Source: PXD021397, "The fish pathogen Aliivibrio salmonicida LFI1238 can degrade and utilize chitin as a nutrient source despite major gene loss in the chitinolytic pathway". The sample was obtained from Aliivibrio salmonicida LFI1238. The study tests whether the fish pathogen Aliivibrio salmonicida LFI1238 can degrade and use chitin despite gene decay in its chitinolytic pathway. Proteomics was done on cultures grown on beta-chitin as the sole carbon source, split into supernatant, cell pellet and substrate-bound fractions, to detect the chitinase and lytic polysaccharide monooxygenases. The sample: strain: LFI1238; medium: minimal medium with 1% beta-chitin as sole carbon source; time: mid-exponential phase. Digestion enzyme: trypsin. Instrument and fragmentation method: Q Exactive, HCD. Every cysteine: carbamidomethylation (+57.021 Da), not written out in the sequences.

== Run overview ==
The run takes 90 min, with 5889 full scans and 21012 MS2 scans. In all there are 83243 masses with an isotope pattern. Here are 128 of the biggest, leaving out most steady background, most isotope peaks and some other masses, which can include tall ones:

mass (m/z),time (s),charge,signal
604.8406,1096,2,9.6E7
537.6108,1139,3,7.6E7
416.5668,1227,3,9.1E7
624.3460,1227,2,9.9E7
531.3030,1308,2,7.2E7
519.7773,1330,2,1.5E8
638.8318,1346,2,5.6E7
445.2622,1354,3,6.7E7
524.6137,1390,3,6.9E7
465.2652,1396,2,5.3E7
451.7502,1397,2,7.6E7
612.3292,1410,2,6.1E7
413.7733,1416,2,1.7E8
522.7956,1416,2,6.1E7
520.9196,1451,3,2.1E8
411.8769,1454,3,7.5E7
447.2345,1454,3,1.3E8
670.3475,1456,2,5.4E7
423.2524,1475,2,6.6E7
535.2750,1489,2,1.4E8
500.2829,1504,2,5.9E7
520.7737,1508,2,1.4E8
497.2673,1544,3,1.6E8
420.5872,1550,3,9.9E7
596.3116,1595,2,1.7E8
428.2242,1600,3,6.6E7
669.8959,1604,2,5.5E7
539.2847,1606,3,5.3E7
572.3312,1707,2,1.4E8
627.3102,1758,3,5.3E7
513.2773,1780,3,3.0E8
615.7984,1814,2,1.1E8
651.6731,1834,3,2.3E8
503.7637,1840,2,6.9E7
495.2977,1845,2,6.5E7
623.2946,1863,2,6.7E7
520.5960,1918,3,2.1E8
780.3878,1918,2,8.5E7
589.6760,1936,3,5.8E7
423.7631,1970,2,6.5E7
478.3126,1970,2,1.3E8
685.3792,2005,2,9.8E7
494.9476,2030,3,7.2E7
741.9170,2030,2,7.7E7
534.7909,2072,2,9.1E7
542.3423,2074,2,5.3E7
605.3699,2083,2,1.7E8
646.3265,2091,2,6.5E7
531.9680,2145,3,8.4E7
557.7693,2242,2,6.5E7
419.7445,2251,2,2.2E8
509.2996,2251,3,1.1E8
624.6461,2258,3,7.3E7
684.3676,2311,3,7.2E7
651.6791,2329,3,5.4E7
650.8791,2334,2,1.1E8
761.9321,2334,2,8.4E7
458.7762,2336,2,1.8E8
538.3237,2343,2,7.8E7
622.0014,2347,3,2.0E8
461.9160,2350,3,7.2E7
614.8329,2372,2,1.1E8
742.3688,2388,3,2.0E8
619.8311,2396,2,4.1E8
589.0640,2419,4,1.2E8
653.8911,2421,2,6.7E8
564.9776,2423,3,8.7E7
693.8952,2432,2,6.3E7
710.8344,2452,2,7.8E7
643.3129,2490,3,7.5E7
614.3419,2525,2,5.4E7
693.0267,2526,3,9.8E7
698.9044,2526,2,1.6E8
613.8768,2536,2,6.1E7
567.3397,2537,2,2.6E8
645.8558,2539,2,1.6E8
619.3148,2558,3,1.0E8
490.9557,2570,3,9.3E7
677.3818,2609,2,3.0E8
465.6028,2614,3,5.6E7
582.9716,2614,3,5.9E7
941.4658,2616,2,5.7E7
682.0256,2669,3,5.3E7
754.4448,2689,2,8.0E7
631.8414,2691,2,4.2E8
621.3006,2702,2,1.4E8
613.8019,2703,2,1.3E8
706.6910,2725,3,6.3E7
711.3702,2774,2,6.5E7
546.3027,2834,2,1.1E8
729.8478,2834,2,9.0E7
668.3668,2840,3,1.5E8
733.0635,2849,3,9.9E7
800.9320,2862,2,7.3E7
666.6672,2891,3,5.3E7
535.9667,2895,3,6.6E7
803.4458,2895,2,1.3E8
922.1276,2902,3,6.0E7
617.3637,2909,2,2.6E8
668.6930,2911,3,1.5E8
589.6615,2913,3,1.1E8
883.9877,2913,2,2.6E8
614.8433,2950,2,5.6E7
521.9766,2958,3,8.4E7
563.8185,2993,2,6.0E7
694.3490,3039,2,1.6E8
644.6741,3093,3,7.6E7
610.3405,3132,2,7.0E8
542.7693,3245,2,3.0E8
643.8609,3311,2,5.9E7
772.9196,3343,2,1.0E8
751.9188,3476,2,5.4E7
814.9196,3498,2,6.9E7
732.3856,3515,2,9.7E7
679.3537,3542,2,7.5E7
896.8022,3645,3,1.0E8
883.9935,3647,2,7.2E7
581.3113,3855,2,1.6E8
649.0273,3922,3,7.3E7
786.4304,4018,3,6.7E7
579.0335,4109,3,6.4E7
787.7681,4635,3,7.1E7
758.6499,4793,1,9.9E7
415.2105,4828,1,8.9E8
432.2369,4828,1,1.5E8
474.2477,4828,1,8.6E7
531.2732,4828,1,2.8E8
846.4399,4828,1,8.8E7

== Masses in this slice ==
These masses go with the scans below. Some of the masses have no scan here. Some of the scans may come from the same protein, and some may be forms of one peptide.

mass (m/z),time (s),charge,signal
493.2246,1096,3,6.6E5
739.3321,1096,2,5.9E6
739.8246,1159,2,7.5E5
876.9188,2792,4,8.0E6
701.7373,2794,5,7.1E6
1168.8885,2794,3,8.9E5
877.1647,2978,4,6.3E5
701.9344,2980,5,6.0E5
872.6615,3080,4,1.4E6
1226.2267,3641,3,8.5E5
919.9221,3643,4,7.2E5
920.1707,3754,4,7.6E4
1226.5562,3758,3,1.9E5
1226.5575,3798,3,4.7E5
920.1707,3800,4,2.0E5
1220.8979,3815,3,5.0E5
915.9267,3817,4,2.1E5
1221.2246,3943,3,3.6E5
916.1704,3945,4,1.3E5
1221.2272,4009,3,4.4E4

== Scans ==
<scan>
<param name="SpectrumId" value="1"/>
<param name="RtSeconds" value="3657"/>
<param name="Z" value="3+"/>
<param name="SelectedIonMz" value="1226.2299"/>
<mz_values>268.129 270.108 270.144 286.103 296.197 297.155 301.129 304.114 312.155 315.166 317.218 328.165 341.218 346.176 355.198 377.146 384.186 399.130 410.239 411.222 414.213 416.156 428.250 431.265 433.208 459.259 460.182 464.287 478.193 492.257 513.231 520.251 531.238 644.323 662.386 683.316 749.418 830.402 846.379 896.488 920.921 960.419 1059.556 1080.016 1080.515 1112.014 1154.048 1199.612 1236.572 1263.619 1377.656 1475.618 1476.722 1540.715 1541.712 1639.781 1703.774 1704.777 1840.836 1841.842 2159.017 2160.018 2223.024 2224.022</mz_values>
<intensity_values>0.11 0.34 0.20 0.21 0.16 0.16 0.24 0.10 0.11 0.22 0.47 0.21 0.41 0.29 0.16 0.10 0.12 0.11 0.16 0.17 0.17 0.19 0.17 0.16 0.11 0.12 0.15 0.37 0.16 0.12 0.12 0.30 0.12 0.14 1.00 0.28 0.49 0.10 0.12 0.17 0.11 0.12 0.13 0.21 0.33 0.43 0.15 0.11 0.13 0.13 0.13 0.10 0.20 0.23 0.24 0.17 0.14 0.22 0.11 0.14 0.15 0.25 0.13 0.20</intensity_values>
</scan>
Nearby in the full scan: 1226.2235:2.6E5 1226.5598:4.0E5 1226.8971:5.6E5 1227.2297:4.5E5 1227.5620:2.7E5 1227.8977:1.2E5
Sequence: LNISSEWNDFTFPGDIHYYNGM(+15.99)YFSPTFIGK - 0.99
From: Exported protein, putative phage protein (VSAL_I1922, B6EGM7)
Ion assignments: y3 317.218 | y4 464.287 | y6 662.386 | y7 749.418 | y8 896.488 | y9 1059.556 | y12 1377.656 | y13 1540.715 | y14 1703.774 | y15 1840.836 | y15 2+ 920.921 | y19 2223.024 | y19 2+ 1112.014 | b3 341.218 | b4 428.250 | b6 644.323 | b7 830.402 | y11-CH4SO 1199.612 | y13-CH4SO 1476.722 | y14-CH4SO 1639.781 | y19-CH4SO 2159.017 | y19-CH4SO 2+ 1080.016 | b4-H2O 410.239 | b4-NH3 411.222 | internal PGD 270.108 | internal SSE-H2O 286.103 | internal NIS-H2O 297.155 | internal WN 301.129 | internal SSE 304.114 | internal NIS 315.166 | internal TFP-H2O 328.165 | internal TFP 346.176 | internal NDF 377.146 | internal IHY 414.213 | internal WND 416.156 | internal FSPT 433.208 | internal PTFI 459.259 | internal NDFT 478.193 | internal PGDIH 520.251 | internal PGDIHY 683.316 | y19-CH4SO 2+ isotope 1080.515 | y13 isotope 1541.712 | y14 isotope 1704.777 | y15 isotope 1841.842 | y19-CH4SO isotope 2160.018 | y19 isotope 2224.022

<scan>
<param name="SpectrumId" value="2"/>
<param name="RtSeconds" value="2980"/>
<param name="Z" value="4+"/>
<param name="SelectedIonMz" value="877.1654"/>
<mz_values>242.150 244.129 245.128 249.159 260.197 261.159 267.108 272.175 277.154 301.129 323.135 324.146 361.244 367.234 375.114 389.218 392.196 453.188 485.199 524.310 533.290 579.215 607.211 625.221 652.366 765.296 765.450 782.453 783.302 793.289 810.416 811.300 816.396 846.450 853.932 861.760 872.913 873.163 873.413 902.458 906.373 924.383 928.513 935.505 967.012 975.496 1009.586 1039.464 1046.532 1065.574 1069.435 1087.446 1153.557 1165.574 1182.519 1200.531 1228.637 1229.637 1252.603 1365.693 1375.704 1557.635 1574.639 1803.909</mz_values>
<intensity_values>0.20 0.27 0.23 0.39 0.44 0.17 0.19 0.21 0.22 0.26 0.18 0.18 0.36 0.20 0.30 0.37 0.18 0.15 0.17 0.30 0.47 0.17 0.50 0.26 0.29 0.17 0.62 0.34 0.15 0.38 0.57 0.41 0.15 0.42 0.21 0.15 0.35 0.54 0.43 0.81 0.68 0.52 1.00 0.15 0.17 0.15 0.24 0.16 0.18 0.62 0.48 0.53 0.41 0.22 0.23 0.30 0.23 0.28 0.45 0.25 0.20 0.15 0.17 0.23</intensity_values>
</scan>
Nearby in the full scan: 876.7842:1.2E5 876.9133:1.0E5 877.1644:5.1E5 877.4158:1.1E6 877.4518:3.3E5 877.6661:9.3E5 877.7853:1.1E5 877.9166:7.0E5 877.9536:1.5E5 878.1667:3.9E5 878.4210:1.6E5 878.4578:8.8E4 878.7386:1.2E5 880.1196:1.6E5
Sequence: EN(+0.98)NEHWIYIGSDDKPSPFFYHYIQYTLK - 0.50; else ENN(+0.98)EHWIYIGSDDKPSPFFYHYIQYTLK - 0.45
The fragments leave the site open.
From: Exported protein, putative phage protein (VSAL_I1922, B6EGM7)
Ion assignments, assuming the first: y2 260.197 | y3 361.244 | y4 524.310 | y5 652.366 | y6 765.450 | y7 928.513 | y8 1065.574 | y8 2+ 533.290 | y9 1228.637 | y10 1375.704 | y12 2+ 810.416 | y13 2+ 853.932 | y14 1803.909 | y14 2+ 902.458 | y19 2+ 1153.557 | b5 625.221 | b6 811.300 | b7 924.383 | b8 1087.446 | b9 1200.531 | b13 1574.639 | b5-H2O 607.211 | b6-H2O 793.289 | b7-H2O 906.373 | b8-H2O 1069.435 | b9-H2O 1182.519 | a6 783.302 | precursor-NH3 4+ 872.913 | internal IQ 242.150 | internal DK 244.129 | internal PF 245.128 | internal IY-CO 249.159 | internal EH 267.108 | internal IY 277.154 | internal YH 301.129 | internal HW 324.146 | internal GSDD 375.114 | internal PFF 392.196 | internal EHW 453.188 | precursor-NH3 4+ isotope 873.163 | precursor-NH3 4+ 2nd isotope 873.413 | y9 isotope 1229.637

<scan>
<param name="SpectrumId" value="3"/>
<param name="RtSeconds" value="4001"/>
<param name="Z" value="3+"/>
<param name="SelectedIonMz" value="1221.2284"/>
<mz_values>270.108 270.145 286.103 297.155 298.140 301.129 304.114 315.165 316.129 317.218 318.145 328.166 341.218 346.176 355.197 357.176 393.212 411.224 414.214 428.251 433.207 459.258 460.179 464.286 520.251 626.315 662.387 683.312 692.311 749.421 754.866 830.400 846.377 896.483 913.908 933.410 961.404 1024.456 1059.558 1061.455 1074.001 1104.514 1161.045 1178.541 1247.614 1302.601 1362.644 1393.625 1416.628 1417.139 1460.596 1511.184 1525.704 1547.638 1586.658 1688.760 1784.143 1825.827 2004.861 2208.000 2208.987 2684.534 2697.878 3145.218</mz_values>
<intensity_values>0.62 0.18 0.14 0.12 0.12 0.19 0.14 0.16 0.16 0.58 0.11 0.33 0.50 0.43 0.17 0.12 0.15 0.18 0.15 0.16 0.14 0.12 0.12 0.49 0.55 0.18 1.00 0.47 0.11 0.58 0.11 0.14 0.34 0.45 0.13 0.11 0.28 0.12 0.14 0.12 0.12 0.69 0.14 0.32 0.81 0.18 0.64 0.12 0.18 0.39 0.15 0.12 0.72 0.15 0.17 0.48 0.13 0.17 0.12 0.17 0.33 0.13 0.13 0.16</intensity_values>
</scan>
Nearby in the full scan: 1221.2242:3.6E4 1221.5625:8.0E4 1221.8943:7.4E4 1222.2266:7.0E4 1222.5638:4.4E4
Relative to scan 1, the neutral mass is about 15.00 Da lighter. Shared peaks include that scan's b4, b7, y3, y4, y6, y7, y8 and y9. Shifted by that mass: that scan's y12 to 1362.644, y13 to 1525.704, y14 to 1688.760, y15 to 1825.827, y19 to 2208.000.
Sequence: LNISSEWNDFTFPGDIHYYN(+0.98)GMYFSPTFIGK - 0.99
From: Exported protein, putative phage protein (VSAL_I1922, B6EGM7)
Ion assignments: y3 317.218 | y4 464.286 | y6 662.387 | y7 749.421 | y8 896.483 | y9 1059.558 | y11 1247.614 | y12 1362.644 | y13 1525.704 | y14 1688.760 | y15 1825.827 | y19 2208.000 | y19 2+ 1104.514 | y24 2+ 1416.628 | b3 341.218 | b4 428.251 | b7 830.400 | b4-NH3 411.224 | b6-H2O 626.315 | internal PGD 270.108 | internal SSE-H2O 286.103 | internal NIS-H2O 297.155 | internal WN 301.129 | internal SSE 304.114 | internal NIS 315.165 | internal EW 316.129 | internal TFP-H2O 328.166 | internal TFP 346.176 | internal IHY 414.214 | internal FSPT 433.207 | internal PTFI 459.258 | internal PGDIH 520.251 | internal PGDIHY 683.312 | y24 2+ isotope 1417.139 | y19 isotope 2208.987

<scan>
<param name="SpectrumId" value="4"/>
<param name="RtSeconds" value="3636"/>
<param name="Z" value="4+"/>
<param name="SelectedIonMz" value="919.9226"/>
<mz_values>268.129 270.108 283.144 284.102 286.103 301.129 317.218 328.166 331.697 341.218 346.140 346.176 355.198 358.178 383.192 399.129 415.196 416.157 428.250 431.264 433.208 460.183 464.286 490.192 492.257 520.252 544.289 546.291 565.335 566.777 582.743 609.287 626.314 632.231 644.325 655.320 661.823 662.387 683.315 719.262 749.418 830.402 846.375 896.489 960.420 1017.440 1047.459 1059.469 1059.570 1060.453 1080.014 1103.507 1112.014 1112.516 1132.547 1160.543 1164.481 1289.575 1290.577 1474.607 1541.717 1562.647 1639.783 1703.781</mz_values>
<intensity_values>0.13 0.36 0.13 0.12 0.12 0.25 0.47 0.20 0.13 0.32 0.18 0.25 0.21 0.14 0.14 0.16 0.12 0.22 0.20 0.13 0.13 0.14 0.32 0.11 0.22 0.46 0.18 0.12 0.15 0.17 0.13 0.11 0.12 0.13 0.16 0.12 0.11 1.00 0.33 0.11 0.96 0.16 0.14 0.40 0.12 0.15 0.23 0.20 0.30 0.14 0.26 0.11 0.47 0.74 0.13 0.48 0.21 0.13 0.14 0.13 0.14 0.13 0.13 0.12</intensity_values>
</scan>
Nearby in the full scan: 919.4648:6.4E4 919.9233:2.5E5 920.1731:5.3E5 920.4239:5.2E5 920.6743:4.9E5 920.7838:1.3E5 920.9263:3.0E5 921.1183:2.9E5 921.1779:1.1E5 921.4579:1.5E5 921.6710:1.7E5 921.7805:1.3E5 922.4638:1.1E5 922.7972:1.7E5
Same neutral mass as scan 1, in a different charge state and at about the same time. Recurring here: that scan's b7, y3, y4, y6, y7, y8, y14 and y19 2+.
Sequence: LNISSEWNDFTFPGDIHYYNGM(+15.99)YFSPTFIGK - 0.90
From: Exported protein, putative phage protein (VSAL_I1922, B6EGM7)
Ion assignments: y3 317.218 | y4 464.286 | y5 565.335 | y6 662.387 | y6 2+ 331.697 | y7 749.418 | y8 896.489 | y14 1703.781 | y19 2+ 1112.014 | b3 341.218 | b4 428.250 | b6 644.325 | b7 830.402 | b9 1059.469 | y14-CH4SO 1639.783 | y19-CH4SO 2+ 1080.014 | y19-NH3 2+ 1103.507 | b6-H2O 626.314 | b11-H2O 1289.575 | internal PGD 270.108 | internal WN 301.129 | internal TFP-H2O 328.166 | internal TFP 346.176 | internal PGDI 383.192 | internal WND 416.157 | internal FSPT 433.208 | internal SSEW 490.192 | internal PGDIH 520.252 | internal PGDIHY 683.315 | y19 2+ isotope 1112.516 | b11-H2O isotope 1290.577

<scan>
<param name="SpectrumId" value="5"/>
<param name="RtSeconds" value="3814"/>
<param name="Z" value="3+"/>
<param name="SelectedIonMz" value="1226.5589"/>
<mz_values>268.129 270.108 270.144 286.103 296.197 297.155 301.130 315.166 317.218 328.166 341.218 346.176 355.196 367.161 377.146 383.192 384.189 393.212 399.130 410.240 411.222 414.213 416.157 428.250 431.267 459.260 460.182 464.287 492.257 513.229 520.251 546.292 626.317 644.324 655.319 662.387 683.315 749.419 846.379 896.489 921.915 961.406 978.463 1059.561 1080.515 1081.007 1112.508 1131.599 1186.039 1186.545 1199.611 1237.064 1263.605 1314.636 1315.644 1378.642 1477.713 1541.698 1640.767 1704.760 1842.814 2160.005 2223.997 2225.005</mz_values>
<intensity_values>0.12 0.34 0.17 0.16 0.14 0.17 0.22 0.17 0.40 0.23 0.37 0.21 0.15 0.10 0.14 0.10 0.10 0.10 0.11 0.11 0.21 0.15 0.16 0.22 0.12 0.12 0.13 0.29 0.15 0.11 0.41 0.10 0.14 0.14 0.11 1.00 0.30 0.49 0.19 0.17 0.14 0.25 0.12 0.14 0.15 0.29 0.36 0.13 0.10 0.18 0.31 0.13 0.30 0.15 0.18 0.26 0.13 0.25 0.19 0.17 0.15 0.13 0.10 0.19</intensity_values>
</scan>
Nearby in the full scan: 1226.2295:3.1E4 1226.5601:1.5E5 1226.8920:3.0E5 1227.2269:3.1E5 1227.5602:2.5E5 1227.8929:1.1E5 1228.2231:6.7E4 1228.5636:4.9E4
Compared with scan 1, this peptide measures about 0.99 Da heavier. Recurring here: scan 1's b3, b4, b6, y3, y4, y6, y7 and y8. Shifted by that mass, divided by the ion's charge: that scan's y12 to 1378.642, y13 to 1541.698, y14 to 1704.760, y19 to 2223.997, y19 2+ to 1112.508.
Sequence: LNISSEWNDFTFPGDIHYYN(+0.98)GM(+15.99)YFSPTFIGK - 0.99
From: Exported protein, putative phage protein (VSAL_I1922, B6EGM7)
Ion assignments: y3 317.218 | y4 464.287 | y6 662.387 | y7 749.419 | y8 896.489 | y11 1263.605 | y12 1378.642 | y13 1541.698 | y14 1704.760 | y19 2223.997 | y19 2+ 1112.508 | y20 2+ 1186.039 | b3 341.218 | b4 428.250 | b6 644.324 | y11-CH4SO 1199.611 | y12-CH4SO 1314.636 | y14-CH4SO 1640.767 | y19-CH4SO 2160.005 | b4-H2O 410.240 | b4-NH3 411.222 | b6-H2O 626.317 | internal PGD 270.108 | internal NIS-H2O 297.155 | internal WN 301.130 | internal NIS 315.166 | internal TFP-H2O 328.166 | internal TFP 346.176 | internal NDF 377.146 | internal PGDI 383.192 | internal IHY 414.213 | internal WND 416.157 | internal PTFI 459.260 | internal PGDIH 520.251 | internal PGDIHY 683.315 | y20 2+ isotope 1186.545 | y12-CH4SO isotope 1315.644 | y19 isotope 2225.005

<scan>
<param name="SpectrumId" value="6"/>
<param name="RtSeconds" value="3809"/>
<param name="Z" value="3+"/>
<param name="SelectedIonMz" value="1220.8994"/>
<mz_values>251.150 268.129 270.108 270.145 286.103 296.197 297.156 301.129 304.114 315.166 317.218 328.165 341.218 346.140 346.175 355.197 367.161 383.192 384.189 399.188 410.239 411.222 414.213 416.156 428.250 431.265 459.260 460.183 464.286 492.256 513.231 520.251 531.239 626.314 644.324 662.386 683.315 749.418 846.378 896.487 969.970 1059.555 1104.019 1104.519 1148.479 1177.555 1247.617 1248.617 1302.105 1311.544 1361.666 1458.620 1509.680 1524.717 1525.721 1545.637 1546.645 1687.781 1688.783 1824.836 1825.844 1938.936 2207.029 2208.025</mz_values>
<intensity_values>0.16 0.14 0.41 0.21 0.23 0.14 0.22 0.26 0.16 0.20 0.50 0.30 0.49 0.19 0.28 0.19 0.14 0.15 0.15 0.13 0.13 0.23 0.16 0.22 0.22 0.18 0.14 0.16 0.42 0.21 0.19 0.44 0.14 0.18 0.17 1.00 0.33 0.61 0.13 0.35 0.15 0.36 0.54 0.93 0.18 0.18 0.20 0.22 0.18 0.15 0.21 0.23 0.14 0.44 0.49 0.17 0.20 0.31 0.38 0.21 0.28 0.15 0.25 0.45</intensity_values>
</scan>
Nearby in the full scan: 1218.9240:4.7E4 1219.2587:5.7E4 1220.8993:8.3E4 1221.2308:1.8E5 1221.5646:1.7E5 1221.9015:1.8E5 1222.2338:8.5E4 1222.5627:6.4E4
Against scan 3, this peptide measures about 0.99 Da lighter. Recurring here: that scan's b4, y3, y4, y6, y7, y8, y9 and y11. Shifted by that mass: that scan's y12 to 1361.666, y13 to 1524.717, y14 to 1687.781, y15 to 1824.836, y19 to 2207.029.
Sequence: LNISSEWNDFTFPGDIHYYNGMYFSPTFIGK - 0.99
From: Exported protein, putative phage protein (VSAL_I1922, B6EGM7)
Ion assignments: y3 317.218 | y4 464.286 | y6 662.386 | y7 749.418 | y8 896.487 | y9 1059.555 | y11 1247.617 | y12 1361.666 | y13 1524.717 | y14 1687.781 | y15 1824.836 | y19 2207.029 | y19 2+ 1104.019 | y20 2+ 1177.555 | b3 341.218 | b4 428.250 | b6 644.324 | b4-H2O 410.239 | b4-NH3 411.222 | b6-H2O 626.314 | internal IH 251.150 | internal PGD 270.108 | internal SSE-H2O 286.103 | internal NIS-H2O 297.156 | internal WN 301.129 | internal SSE 304.114 | internal NIS 315.166 | internal TFP-H2O 328.165 | internal TFP 346.175 | internal PGDI 383.192 | internal IHY 414.213 | internal WND 416.156 | internal PTFI 459.260 | internal PGDIH 520.251 | internal PGDIHY 683.315 | y19 2+ isotope 1104.519 | y11 isotope 1248.617 | y13 isotope 1525.721 | y14 isotope 1688.783 | y15 isotope 1825.844 | y19 isotope 2208.025

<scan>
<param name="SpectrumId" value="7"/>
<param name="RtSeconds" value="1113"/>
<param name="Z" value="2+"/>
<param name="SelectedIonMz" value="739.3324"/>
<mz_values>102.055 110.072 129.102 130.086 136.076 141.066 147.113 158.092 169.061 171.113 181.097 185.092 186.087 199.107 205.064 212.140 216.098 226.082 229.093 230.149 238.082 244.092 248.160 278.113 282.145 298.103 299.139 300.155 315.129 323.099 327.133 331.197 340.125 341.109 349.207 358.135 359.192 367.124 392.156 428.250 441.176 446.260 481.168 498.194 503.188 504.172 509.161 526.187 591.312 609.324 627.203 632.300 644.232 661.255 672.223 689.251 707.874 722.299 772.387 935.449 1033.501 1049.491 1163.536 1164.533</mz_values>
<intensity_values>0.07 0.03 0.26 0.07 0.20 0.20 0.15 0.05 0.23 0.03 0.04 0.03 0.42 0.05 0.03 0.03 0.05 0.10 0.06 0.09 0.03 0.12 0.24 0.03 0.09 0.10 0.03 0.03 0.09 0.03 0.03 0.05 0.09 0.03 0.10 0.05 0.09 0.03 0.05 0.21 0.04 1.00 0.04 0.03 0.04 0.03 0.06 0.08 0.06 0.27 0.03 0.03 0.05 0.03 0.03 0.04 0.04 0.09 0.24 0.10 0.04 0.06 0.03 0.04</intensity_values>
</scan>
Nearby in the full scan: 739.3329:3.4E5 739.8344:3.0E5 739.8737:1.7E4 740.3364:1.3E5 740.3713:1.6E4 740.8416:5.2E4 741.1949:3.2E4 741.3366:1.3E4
Sequence: ANENNYYYPTTK - 0.99
From: Exported protein, putative phage protein (VSAL_I1922, B6EGM7)
Ion assignments: y1 147.113 | y2 248.160 | y3 349.207 | y4 446.260 | y5 609.324 | y6 772.387 | y7 935.449 | y8 1049.491 | y9 1163.536 | b2 186.087 | b3 315.129 | y1-H2O 129.102 | y1-NH3 130.086 | y2-H2O 230.149 | y3-H2O 331.197 | y4-H2O 428.250 | y5-H2O 591.312 | b2-NH3 169.061 | b3-NH3 298.103 | b5-NH3 526.187 | b6-NH3 689.251 | a2 158.092 | internal PT-CO 171.113 | internal PT-H2O 181.097 | internal PT 199.107 | internal NE-CO 216.098 | internal NE-H2O 226.082 | internal NN 229.093 | internal NE 244.092 | internal NY 278.113 | internal PTT-H2O 282.145 | internal YY-CO 299.139 | internal PTT 300.155 | internal YY 327.133 | internal NEN-H2O 340.125 | internal NEN 358.135 | internal NNY 392.156 | internal NYY 441.176 | imm E 102.055 | imm Y 136.076

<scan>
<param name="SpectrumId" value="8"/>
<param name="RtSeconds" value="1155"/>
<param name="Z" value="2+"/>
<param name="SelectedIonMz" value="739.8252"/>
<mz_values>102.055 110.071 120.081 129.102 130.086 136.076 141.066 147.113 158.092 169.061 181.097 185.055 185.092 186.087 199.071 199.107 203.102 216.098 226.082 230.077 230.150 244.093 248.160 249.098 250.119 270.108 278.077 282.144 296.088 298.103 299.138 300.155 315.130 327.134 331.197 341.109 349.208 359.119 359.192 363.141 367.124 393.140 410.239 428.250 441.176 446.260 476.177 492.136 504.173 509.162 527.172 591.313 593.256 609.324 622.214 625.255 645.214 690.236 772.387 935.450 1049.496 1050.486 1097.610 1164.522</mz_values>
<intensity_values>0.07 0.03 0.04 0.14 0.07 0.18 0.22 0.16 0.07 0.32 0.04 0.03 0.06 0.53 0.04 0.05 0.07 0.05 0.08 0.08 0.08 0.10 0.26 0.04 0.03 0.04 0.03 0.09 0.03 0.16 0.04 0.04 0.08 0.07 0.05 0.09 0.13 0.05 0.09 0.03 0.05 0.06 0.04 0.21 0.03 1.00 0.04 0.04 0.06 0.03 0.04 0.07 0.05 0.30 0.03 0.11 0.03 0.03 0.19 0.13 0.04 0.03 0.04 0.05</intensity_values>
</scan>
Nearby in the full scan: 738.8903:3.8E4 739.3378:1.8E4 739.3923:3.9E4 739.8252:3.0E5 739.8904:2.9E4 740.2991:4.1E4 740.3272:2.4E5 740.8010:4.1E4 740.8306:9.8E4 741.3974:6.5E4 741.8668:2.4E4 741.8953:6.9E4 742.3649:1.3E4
Relative to scan 7, this peptide measures about 0.99 Da heavier. Recurring here: that scan's y1, y2, y3, y4, y5, y6, y7 and y8. Shifted by that mass: that scan's y9 to 1164.522.
Sequence: ANEN(+0.98)NYYYPTTK - 0.75; else ANENN(+0.98)YYYPTTK - 0.20
The fragments leave the site open.
From: Exported protein, putative phage protein (VSAL_I1922, B6EGM7)
Ion assignments, assuming the first: y1 147.113 | y2 248.160 | y3 349.208 | y4 446.260 | y5 609.324 | y6 772.387 | y7 935.450 | y8 1049.496 | y9 1164.522 | b2 186.087 | b3 315.130 | y1-H2O 129.102 | y1-NH3 130.086 | y2-H2O 230.150 | y3-H2O 331.197 | y4-H2O 428.250 | y5-H2O 591.313 | b2-NH3 169.061 | b3-NH3 298.103 | b5-NH3 527.172 | b6-NH3 690.236 | a2 158.092 | internal PT-H2O 181.097 | internal TT-H2O 185.092 | internal PT 199.107 | internal TT 203.102 | internal NE-CO 216.098 | internal NE-H2O 226.082 | internal N(+0.98)N 230.077 | internal NE 244.093 | internal PTT-H2O 282.144 | internal YY-CO 299.138 | internal PTT 300.155 | internal YY 327.134 | internal NEN(+0.98)-H2O 341.109 | internal NEN(+0.98) 359.119 | internal N(+0.98)NY 393.140 | internal NYY 441.176 | imm E 102.055 | imm Y 136.076

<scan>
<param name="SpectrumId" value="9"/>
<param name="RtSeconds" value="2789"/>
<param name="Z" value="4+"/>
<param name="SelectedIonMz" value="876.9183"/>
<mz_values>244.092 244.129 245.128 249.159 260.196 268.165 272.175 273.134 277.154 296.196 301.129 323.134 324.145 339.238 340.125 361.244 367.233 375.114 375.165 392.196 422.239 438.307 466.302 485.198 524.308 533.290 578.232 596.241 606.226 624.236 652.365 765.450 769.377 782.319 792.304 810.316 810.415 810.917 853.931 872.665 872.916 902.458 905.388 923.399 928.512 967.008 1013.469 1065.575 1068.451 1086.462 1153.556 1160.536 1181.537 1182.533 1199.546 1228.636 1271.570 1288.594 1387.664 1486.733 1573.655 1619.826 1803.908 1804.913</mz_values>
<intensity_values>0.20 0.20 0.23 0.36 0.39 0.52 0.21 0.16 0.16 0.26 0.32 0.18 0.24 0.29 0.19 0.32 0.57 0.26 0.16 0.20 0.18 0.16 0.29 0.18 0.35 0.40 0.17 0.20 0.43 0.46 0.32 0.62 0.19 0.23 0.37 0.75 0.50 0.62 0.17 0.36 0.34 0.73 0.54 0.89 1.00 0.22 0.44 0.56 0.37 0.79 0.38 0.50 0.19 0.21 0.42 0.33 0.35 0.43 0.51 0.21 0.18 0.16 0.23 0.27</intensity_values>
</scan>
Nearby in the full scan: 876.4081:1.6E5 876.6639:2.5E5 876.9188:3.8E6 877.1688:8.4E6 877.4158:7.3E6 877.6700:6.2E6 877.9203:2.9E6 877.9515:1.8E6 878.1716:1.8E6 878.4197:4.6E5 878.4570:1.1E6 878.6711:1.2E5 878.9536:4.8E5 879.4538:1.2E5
Sequence: ENNEHWIYIGSDDKPSPFFYHYIQYTLK - 0.99
From: Exported protein, putative phage protein (VSAL_I1922, B6EGM7)
Ion assignments: y2 260.196 | y3 361.244 | y4 524.308 | y5 652.365 | y6 765.450 | y7 928.512 | y8 1065.575 | y8 2+ 533.290 | y9 1228.636 | y12 1619.826 | y12 2+ 810.415 | y13 2+ 853.931 | y14 1803.908 | y14 2+ 902.458 | y19 2+ 1153.556 | y19 3+ 769.377 | b2 244.092 | b5 624.236 | b6 810.316 | b7 923.399 | b8 1086.462 | b9 1199.546 | b13 1573.655 | b3-H2O 340.125 | b5-H2O 606.226 | b6-H2O 792.304 | b7-H2O 905.388 | b8-H2O 1068.451 | b9-H2O 1181.537 | a5 596.241 | a6 782.319 | precursor-NH3 4+ 872.665 | internal DK 244.129 | internal PF 245.128 | internal IY-CO 249.159 | internal YH-CO 273.134 | internal IY 277.154 | internal YH 301.129 | internal HW 324.145 | internal GSDD 375.114 | internal PFF 392.196 | y12 2+ isotope 810.917 | precursor-NH3 4+ isotope 872.916 | b9-H2O isotope 1182.533 | y14 isotope 1804.913

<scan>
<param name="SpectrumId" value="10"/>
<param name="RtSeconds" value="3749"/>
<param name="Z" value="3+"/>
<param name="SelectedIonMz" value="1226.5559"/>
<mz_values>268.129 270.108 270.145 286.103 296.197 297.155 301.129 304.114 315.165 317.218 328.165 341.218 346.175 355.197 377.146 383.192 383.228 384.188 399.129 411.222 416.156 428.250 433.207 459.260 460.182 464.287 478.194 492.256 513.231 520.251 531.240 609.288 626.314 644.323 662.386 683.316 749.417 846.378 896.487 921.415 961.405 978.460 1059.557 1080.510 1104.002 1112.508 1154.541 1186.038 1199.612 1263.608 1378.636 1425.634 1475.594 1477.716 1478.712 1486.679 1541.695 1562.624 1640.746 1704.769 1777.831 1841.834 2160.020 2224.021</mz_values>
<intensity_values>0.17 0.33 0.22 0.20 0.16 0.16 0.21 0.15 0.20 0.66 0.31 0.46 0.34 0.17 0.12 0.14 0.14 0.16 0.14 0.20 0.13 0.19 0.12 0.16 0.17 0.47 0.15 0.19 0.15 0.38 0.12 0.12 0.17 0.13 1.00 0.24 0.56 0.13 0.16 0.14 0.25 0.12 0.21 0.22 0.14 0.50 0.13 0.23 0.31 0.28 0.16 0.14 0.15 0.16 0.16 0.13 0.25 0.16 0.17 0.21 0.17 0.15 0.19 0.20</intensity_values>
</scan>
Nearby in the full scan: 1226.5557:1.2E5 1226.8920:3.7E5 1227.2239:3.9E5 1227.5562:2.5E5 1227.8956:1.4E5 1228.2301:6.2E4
Same precursor as scan 5. The peaks in common include that scan's y8, y11, y12, y13, y14, y19, y19 2+ and y20 2+.
Sequence: LNISSEWNDFTFPGDIHYYN(+0.98)GM(+15.99)YFSPTFIGK - 0.99
From: Exported protein, putative phage protein (VSAL_I1922, B6EGM7)
Ion assignments: y3 317.218 | y4 464.287 | y6 662.386 | y7 749.417 | y8 896.487 | y9 1059.557 | y11 1263.608 | y12 1378.636 | y13 1541.695 | y14 1704.769 | y15 1841.834 | y15 2+ 921.415 | y19 2224.021 | y19 2+ 1112.508 | y20 2+ 1186.038 | b3 341.218 | b4 428.250 | b6 644.323 | y11-CH4SO 1199.612 | y15-CH4SO 1777.831 | y19-CH4SO 2160.020 | y19-CH4SO 2+ 1080.510 | y19-NH3 2+ 1104.002 | b4-NH3 411.222 | b6-H2O 626.314 | b17-H2O 2+ 978.460 | internal PGD 270.108 | internal SSE-H2O 286.103 | internal NIS-H2O 297.155 | internal WN 301.129 | internal SSE 304.114 | internal NIS 315.165 | internal TFP-H2O 328.165 | internal TFP 346.175 | internal NDF 377.146 | internal PGDI 383.192 | internal WND 416.156 | internal FSPT 433.207 | internal PTFI 459.260 | internal NDFT 478.194 | internal PGDIH 520.251 | internal PGDIHY 683.316

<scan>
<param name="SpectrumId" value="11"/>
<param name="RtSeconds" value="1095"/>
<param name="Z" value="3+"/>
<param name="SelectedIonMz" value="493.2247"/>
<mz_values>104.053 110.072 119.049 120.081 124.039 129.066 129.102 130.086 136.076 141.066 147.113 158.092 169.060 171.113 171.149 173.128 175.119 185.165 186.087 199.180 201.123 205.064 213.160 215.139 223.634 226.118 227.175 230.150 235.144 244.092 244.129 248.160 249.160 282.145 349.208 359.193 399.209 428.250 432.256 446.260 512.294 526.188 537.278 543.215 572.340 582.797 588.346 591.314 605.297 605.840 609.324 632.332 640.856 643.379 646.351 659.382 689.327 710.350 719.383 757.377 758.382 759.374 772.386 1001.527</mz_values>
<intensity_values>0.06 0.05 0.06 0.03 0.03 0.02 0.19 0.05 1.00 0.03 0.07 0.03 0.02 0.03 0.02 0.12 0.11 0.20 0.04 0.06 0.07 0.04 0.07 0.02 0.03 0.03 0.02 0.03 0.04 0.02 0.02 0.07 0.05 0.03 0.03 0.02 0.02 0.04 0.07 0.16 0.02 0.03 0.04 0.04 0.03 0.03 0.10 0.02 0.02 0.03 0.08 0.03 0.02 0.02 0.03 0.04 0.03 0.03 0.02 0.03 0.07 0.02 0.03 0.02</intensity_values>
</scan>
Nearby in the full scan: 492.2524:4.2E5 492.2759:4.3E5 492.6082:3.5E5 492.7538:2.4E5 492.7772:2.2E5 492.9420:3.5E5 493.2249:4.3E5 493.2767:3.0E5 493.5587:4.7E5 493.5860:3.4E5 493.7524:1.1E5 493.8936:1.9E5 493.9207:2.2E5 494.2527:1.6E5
Same neutral mass as scan 7, at another charge and at about the same time. Recurring here: that scan's b2, y1, y2, y3, y4, y5 and y6.
Sequence: ANENNYYYPTTK - 0.99
From: Exported protein, putative phage protein (VSAL_I1922, B6EGM7)
Ion assignments: y1 147.113 | y2 248.160 | y3 349.208 | y4 446.260 | y4 2+ 223.634 | y5 609.324 | y6 772.386 | b2 186.087 | b5 543.215 | y1-H2O 129.102 | y1-NH3 130.086 | y2-H2O 230.150 | y4-H2O 428.250 | y5-H2O 591.314 | b2-NH3 169.060 | b5-NH3 526.188 | a2 158.092 | internal NE 244.092 | imm Y 136.076

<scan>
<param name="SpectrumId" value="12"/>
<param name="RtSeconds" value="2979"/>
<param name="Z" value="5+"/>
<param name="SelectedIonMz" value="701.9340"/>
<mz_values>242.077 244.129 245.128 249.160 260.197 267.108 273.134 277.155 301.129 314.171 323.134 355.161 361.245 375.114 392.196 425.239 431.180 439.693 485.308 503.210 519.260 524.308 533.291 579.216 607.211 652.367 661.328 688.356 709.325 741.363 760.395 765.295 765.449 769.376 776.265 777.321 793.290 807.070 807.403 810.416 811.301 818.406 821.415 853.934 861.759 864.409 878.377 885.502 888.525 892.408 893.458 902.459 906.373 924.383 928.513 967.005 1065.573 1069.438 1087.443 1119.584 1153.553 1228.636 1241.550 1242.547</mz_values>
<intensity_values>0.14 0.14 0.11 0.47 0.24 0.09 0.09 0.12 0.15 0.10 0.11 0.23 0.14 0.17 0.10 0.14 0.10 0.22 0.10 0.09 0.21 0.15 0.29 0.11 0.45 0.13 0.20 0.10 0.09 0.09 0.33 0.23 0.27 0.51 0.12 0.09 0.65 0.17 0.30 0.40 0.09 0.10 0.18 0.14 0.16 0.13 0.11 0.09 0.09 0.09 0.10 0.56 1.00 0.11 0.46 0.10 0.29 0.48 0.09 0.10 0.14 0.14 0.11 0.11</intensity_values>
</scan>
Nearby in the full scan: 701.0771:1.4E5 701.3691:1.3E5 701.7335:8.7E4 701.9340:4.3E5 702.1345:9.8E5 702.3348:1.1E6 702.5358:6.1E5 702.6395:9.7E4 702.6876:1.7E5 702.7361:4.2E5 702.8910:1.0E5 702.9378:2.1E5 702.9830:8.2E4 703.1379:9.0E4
Sequence: EN(+0.98)NEHWIYIGSDDKPSPFFYHYIQYTLK - 0.50; else ENN(+0.98)EHWIYIGSDDKPSPFFYHYIQYTLK - 0.45
The fragments leave the site open.
From: Exported protein, putative phage protein (VSAL_I1922, B6EGM7)
Ion assignments, assuming the first: y2 260.197 | y3 361.245 | y4 524.308 | y5 652.367 | y6 765.449 | y7 928.513 | y8 1065.573 | y8 2+ 533.291 | y9 1228.636 | y10 2+ 688.356 | y12 2+ 810.416 | y13 2+ 853.934 | y14 2+ 902.459 | y19 2+ 1153.553 | y19 3+ 769.376 | y20 3+ 807.070 | b6 811.301 | b7 924.383 | b8 1087.443 | y14-H2O 2+ 893.458 | b5-H2O 607.211 | b6-H2O 793.290 | b7-H2O 906.373 | b8-H2O 1069.438 | internal DK 244.129 | internal PF 245.128 | internal IY-CO 249.160 | internal EH 267.108 | internal YH-CO 273.134 | internal IY 277.155 | internal YH 301.129 | internal GSDD 375.114 | internal PFF 392.196 | y20 3+ isotope 807.403

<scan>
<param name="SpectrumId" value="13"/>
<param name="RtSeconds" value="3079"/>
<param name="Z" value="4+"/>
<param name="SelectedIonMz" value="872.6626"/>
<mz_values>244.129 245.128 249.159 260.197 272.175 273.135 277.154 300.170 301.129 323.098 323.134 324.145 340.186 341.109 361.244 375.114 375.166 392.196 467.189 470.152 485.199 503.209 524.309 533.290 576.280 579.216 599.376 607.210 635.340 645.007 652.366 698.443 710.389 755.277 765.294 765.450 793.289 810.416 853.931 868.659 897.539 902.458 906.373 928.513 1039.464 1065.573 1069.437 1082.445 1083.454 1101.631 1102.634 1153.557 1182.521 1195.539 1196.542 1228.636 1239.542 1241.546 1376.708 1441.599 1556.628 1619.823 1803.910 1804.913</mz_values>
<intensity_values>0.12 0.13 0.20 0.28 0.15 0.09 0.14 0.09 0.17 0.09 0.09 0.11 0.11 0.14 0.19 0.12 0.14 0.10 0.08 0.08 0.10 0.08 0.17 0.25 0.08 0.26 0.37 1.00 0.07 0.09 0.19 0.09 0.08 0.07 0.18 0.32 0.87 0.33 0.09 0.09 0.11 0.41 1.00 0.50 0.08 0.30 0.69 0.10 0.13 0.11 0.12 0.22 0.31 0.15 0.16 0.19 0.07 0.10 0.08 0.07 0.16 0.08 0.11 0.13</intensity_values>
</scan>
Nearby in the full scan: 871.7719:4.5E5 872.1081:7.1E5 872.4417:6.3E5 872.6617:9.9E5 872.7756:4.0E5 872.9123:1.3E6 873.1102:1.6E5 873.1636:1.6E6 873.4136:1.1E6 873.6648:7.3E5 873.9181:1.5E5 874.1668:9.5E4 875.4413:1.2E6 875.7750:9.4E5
Sequence: EN(-17.03)NEHWIYIGSDDKPSPFFYHYIQYTLK - 0.35; else ENN(-17.03)EHWIYIGSDDKPSPFFYHYIQYTLK - 0.35; else another sequence or form - 0.30
The fragments leave the site open.
From: Exported protein, putative phage protein (VSAL_I1922, B6EGM7), if the peptide is right
Ion assignments, assuming the first: y2 260.197 | y3 361.244 | y4 524.309 | y5 652.366 | y6 765.450 | y7 928.513 | y8 1065.573 | y8 2+ 533.290 | y9 1228.636 | y12 1619.823 | y12 2+ 810.416 | y13 2+ 853.931 | y14 1803.910 | y14 2+ 902.458 | y19 2+ 1153.557 | b3 341.109 | b4 470.152 | b5 607.210 | b6 793.289 | b7 906.373 | b8 1069.437 | b9 1182.521 | b10 1239.542 | b12 1441.599 | b13 1556.628 | y5-NH3 635.340 | b3-H2O 323.098 | a5 579.216 | a6 765.294 | internal DK 244.129 | internal PF 245.128 | internal IY-CO 249.159 | internal WI-CO 272.175 | internal YH-CO 273.135 | internal IY 277.154 | internal WI 300.170 | internal YH 301.129 | internal HW 324.145 | internal GSDD 375.114 | internal PFF 392.196 | internal PSPFF 576.280 | y14 isotope 1804.913

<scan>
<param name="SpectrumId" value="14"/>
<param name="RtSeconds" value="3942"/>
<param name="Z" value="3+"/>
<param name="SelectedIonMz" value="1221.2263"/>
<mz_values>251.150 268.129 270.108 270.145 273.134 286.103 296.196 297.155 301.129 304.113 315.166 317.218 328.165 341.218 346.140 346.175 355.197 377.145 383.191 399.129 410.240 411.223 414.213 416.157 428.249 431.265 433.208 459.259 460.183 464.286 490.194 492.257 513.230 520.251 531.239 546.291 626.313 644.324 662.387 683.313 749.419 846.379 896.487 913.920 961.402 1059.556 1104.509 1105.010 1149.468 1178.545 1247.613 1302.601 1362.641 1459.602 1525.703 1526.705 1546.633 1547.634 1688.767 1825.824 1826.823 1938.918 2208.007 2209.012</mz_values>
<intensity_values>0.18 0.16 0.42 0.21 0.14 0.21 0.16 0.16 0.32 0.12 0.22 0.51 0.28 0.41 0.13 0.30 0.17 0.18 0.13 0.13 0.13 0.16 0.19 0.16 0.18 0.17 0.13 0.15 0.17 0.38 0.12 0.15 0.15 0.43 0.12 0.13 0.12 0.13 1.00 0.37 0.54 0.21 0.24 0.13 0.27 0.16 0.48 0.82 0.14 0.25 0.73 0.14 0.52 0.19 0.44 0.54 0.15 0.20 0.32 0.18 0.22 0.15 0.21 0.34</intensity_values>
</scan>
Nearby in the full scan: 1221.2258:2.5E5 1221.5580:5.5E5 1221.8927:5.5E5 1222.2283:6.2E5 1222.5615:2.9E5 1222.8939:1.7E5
The same precursor as scan 3. Shared peaks include scan 3's y9, y11, y12, y13, y14, y15, y19 and y19 2+.
Sequence: LNISSEWNDFTFPGDIHYYN(+0.98)GMYFSPTFIGK - 0.99
From: Exported protein, putative phage protein (VSAL_I1922, B6EGM7)
Ion assignments: y3 317.218 | y4 464.286 | y6 662.387 | y7 749.419 | y8 896.487 | y9 1059.556 | y11 1247.613 | y12 1362.641 | y13 1525.703 | y14 1688.767 | y15 1825.824 | y16 1938.918 | y19 2208.007 | y19 2+ 1104.509 | b3 341.218 | b4 428.249 | b6 644.324 | b4-H2O 410.240 | b4-NH3 411.223 | b6-H2O 626.313 | internal IH 251.150 | internal PGD 270.108 | internal WN-CO 273.134 | internal SSE-H2O 286.103 | internal NIS-H2O 297.155 | internal WN 301.129 | internal SSE 304.113 | internal NIS 315.166 | internal TFP-H2O 328.165 | internal TFP 346.175 | internal NDF 377.145 | internal PGDI 383.191 | internal IHY 414.213 | internal WND 416.157 | internal FSPT 433.208 | internal PTFI 459.259 | internal SSEW 490.194 | internal PGDIH 520.251 | internal PGDIHY 683.313 | y19 2+ isotope 1105.010 | y13 isotope 1526.705 | y15 isotope 1826.823 | y19 isotope 2209.012

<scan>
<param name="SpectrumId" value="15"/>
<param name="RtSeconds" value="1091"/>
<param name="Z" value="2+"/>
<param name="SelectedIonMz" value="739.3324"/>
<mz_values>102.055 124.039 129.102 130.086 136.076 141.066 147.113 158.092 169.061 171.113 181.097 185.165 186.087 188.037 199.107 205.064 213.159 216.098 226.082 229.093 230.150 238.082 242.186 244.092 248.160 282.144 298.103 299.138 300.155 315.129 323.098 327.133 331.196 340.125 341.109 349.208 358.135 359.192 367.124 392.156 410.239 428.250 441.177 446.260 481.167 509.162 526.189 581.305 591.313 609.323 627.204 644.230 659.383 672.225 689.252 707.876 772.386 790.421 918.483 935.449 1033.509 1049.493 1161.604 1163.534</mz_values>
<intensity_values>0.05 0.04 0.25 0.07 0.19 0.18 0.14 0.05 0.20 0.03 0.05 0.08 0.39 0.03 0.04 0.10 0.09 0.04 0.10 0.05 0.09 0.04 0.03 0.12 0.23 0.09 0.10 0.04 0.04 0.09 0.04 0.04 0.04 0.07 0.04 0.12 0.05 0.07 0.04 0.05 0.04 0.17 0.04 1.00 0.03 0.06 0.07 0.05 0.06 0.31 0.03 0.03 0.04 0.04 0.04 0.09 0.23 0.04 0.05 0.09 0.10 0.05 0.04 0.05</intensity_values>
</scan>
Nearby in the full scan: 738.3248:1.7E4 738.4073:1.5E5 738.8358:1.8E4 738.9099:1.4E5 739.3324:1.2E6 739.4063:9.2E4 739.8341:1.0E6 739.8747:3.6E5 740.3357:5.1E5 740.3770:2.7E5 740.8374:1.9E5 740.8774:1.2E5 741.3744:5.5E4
The same precursor as scan 7 and at about the same time. Recurring here: that scan's y2, y3, y4, y5, y6, y7, y8 and y9.
Sequence: ANENNYYYPTTK - 0.99
From: Exported protein, putative phage protein (VSAL_I1922, B6EGM7)
Ion assignments: y1 147.113 | y2 248.160 | y3 349.208 | y4 446.260 | y5 609.323 | y6 772.386 | y7 935.449 | y8 1049.493 | y9 1163.534 | b2 186.087 | b3 315.129 | y1-H2O 129.102 | y1-NH3 130.086 | y2-H2O 230.150 | y3-H2O 331.196 | y4-H2O 428.250 | y5-H2O 591.313 | b2-NH3 169.061 | b3-NH3 298.103 | b5-NH3 526.189 | b6-NH3 689.252 | a2 158.092 | internal PT-CO 171.113 | internal PT-H2O 181.097 | internal PT 199.107 | internal NE-CO 216.098 | internal NE-H2O 226.082 | internal NN 229.093 | internal NE 244.092 | internal PTT-H2O 282.144 | internal YY-CO 299.138 | internal PTT 300.155 | internal YY 327.133 | internal NEN-H2O 340.125 | internal NEN 358.135 | internal NNY 392.156 | internal NYY 441.177 | imm E 102.055 | imm Y 136.076
Looks chimeric with: GM(+15.99)IKDQMAGVTGVR [z=2] - b2 205.064 | y7 659.383 | y8 790.421 | y9 918.483 | y10 1033.509 | y11 1161.604

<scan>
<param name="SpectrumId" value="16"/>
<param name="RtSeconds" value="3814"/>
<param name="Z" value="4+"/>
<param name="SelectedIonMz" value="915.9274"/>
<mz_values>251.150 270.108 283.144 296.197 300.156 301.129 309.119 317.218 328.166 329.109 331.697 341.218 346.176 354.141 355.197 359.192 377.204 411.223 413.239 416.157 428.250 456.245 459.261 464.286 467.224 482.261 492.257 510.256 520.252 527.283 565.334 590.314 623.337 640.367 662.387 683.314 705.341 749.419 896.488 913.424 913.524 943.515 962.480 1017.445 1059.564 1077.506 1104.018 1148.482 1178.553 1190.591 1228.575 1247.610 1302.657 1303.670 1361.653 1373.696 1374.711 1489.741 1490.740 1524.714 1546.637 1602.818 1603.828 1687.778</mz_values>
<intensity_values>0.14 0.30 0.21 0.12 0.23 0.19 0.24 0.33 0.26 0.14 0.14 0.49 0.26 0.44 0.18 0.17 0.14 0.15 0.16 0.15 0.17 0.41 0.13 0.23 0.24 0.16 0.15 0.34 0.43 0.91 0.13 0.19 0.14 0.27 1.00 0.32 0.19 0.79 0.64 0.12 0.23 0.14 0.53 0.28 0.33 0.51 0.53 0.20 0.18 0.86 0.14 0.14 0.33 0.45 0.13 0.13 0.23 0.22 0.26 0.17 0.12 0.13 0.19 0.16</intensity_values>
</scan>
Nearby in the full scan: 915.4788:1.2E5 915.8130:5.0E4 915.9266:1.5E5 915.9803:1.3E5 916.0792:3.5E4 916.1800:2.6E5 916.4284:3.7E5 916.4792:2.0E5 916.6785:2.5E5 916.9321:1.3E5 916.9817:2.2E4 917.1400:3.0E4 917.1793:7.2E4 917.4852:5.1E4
The same neutral mass as scan 6, in a different charge state and at about the same time. Shared peaks include scan 6's y6, y7, y8, y11, y12, y13, y14 and y19 2+.
Sequence: LNISSEWNDFTFPGDIHYYNGMYFSPTFIGK - 0.99
From: Exported protein, putative phage protein (VSAL_I1922, B6EGM7)
Ion assignments: y3 317.218 | y4 464.286 | y5 565.334 | y6 662.387 | y6 2+ 331.697 | y7 749.419 | y8 896.488 | y10 1190.591 | y11 1247.610 | y12 1361.653 | y13 1524.714 | y14 1687.778 | y19 2+ 1104.018 | b3 341.218 | b4 428.250 | b4-NH3 411.223 | internal PGD 270.108 | internal TFP-H2O 328.166 | internal TFP 346.176 | internal WND 416.157 | internal PTFI 459.261 | internal PGDIH 520.252 | internal PGDIHY 683.314

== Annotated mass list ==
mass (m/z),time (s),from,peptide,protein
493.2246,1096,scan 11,ANENNYYYPTTK,"Exported protein, putative phage protein (B6EGM7)"
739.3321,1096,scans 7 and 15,ANENNYYYPTTK,"Exported protein, putative phage protein (B6EGM7)"
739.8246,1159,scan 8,ANEN(+0.98)NYYYPTTK (site uncertain),"Exported protein, putative phage protein (B6EGM7)"
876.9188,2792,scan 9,ENNEHWIYIGSDDKPSPFFYHYIQYTLK,"Exported protein, putative phage protein (B6EGM7)"
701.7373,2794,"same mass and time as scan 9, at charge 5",ENNEHWIYIGSDDKPSPFFYHYIQYTLK,"Exported protein, putative phage protein (B6EGM7)"
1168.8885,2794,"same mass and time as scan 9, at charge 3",ENNEHWIYIGSDDKPSPFFYHYIQYTLK,"Exported protein, putative phage protein (B6EGM7)"
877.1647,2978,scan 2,EN(+0.98)NEHWIYIGSDDKPSPFFYHYIQYTLK (site uncertain),"Exported protein, putative phage protein (B6EGM7)"
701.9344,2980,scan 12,EN(+0.98)NEHWIYIGSDDKPSPFFYHYIQYTLK (site uncertain),"Exported protein, putative phage protein (B6EGM7)"
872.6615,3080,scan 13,EN(-17.03)NEHWIYIGSDDKPSPFFYHYIQYTLK (only a guess),"Exported protein, putative phage protein (B6EGM7), if the peptide is right"
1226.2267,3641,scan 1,LNISSEWNDFTFPGDIHYYNGM(+15.99)YFSPTFIGK,"Exported protein, putative phage protein (B6EGM7)"
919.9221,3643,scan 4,LNISSEWNDFTFPGDIHYYNGM(+15.99)YFSPTFIGK,"Exported protein, putative phage protein (B6EGM7)"
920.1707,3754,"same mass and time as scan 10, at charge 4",LNISSEWNDFTFPGDIHYYN(+0.98)GM(+15.99)YFSPTFIGK,"Exported protein, putative phage protein (B6EGM7)"
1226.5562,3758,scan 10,LNISSEWNDFTFPGDIHYYN(+0.98)GM(+15.99)YFSPTFIGK,"Exported protein, putative phage protein (B6EGM7)"
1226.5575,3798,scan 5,LNISSEWNDFTFPGDIHYYN(+0.98)GM(+15.99)YFSPTFIGK,"Exported protein, putative phage protein (B6EGM7)"
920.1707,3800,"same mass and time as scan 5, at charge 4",LNISSEWNDFTFPGDIHYYN(+0.98)GM(+15.99)YFSPTFIGK,"Exported protein, putative phage protein (B6EGM7)"
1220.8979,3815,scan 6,LNISSEWNDFTFPGDIHYYNGMYFSPTFIGK,"Exported protein, putative phage protein (B6EGM7)"
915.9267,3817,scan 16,LNISSEWNDFTFPGDIHYYNGMYFSPTFIGK,"Exported protein, putative phage protein (B6EGM7)"
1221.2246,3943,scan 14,LNISSEWNDFTFPGDIHYYN(+0.98)GMYFSPTFIGK,"Exported protein, putative phage protein (B6EGM7)"
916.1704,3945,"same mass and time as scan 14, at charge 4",LNISSEWNDFTFPGDIHYYN(+0.98)GMYFSPTFIGK,"Exported protein, putative phage protein (B6EGM7)"
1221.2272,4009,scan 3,LNISSEWNDFTFPGDIHYYN(+0.98)GMYFSPTFIGK,"Exported protein, putative phage protein (B6EGM7)"

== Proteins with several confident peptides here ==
- Scans 1, 2, 3, 4, 5, 6, 7, 8, 9, 10, 11, 12, 14, 15 and 16: 3 peptides of Exported protein, putative phage protein (VSAL_I1922, B6EGM7). These scans cover residues 480-550 of its 741 residues. Scan 13 may belong here too.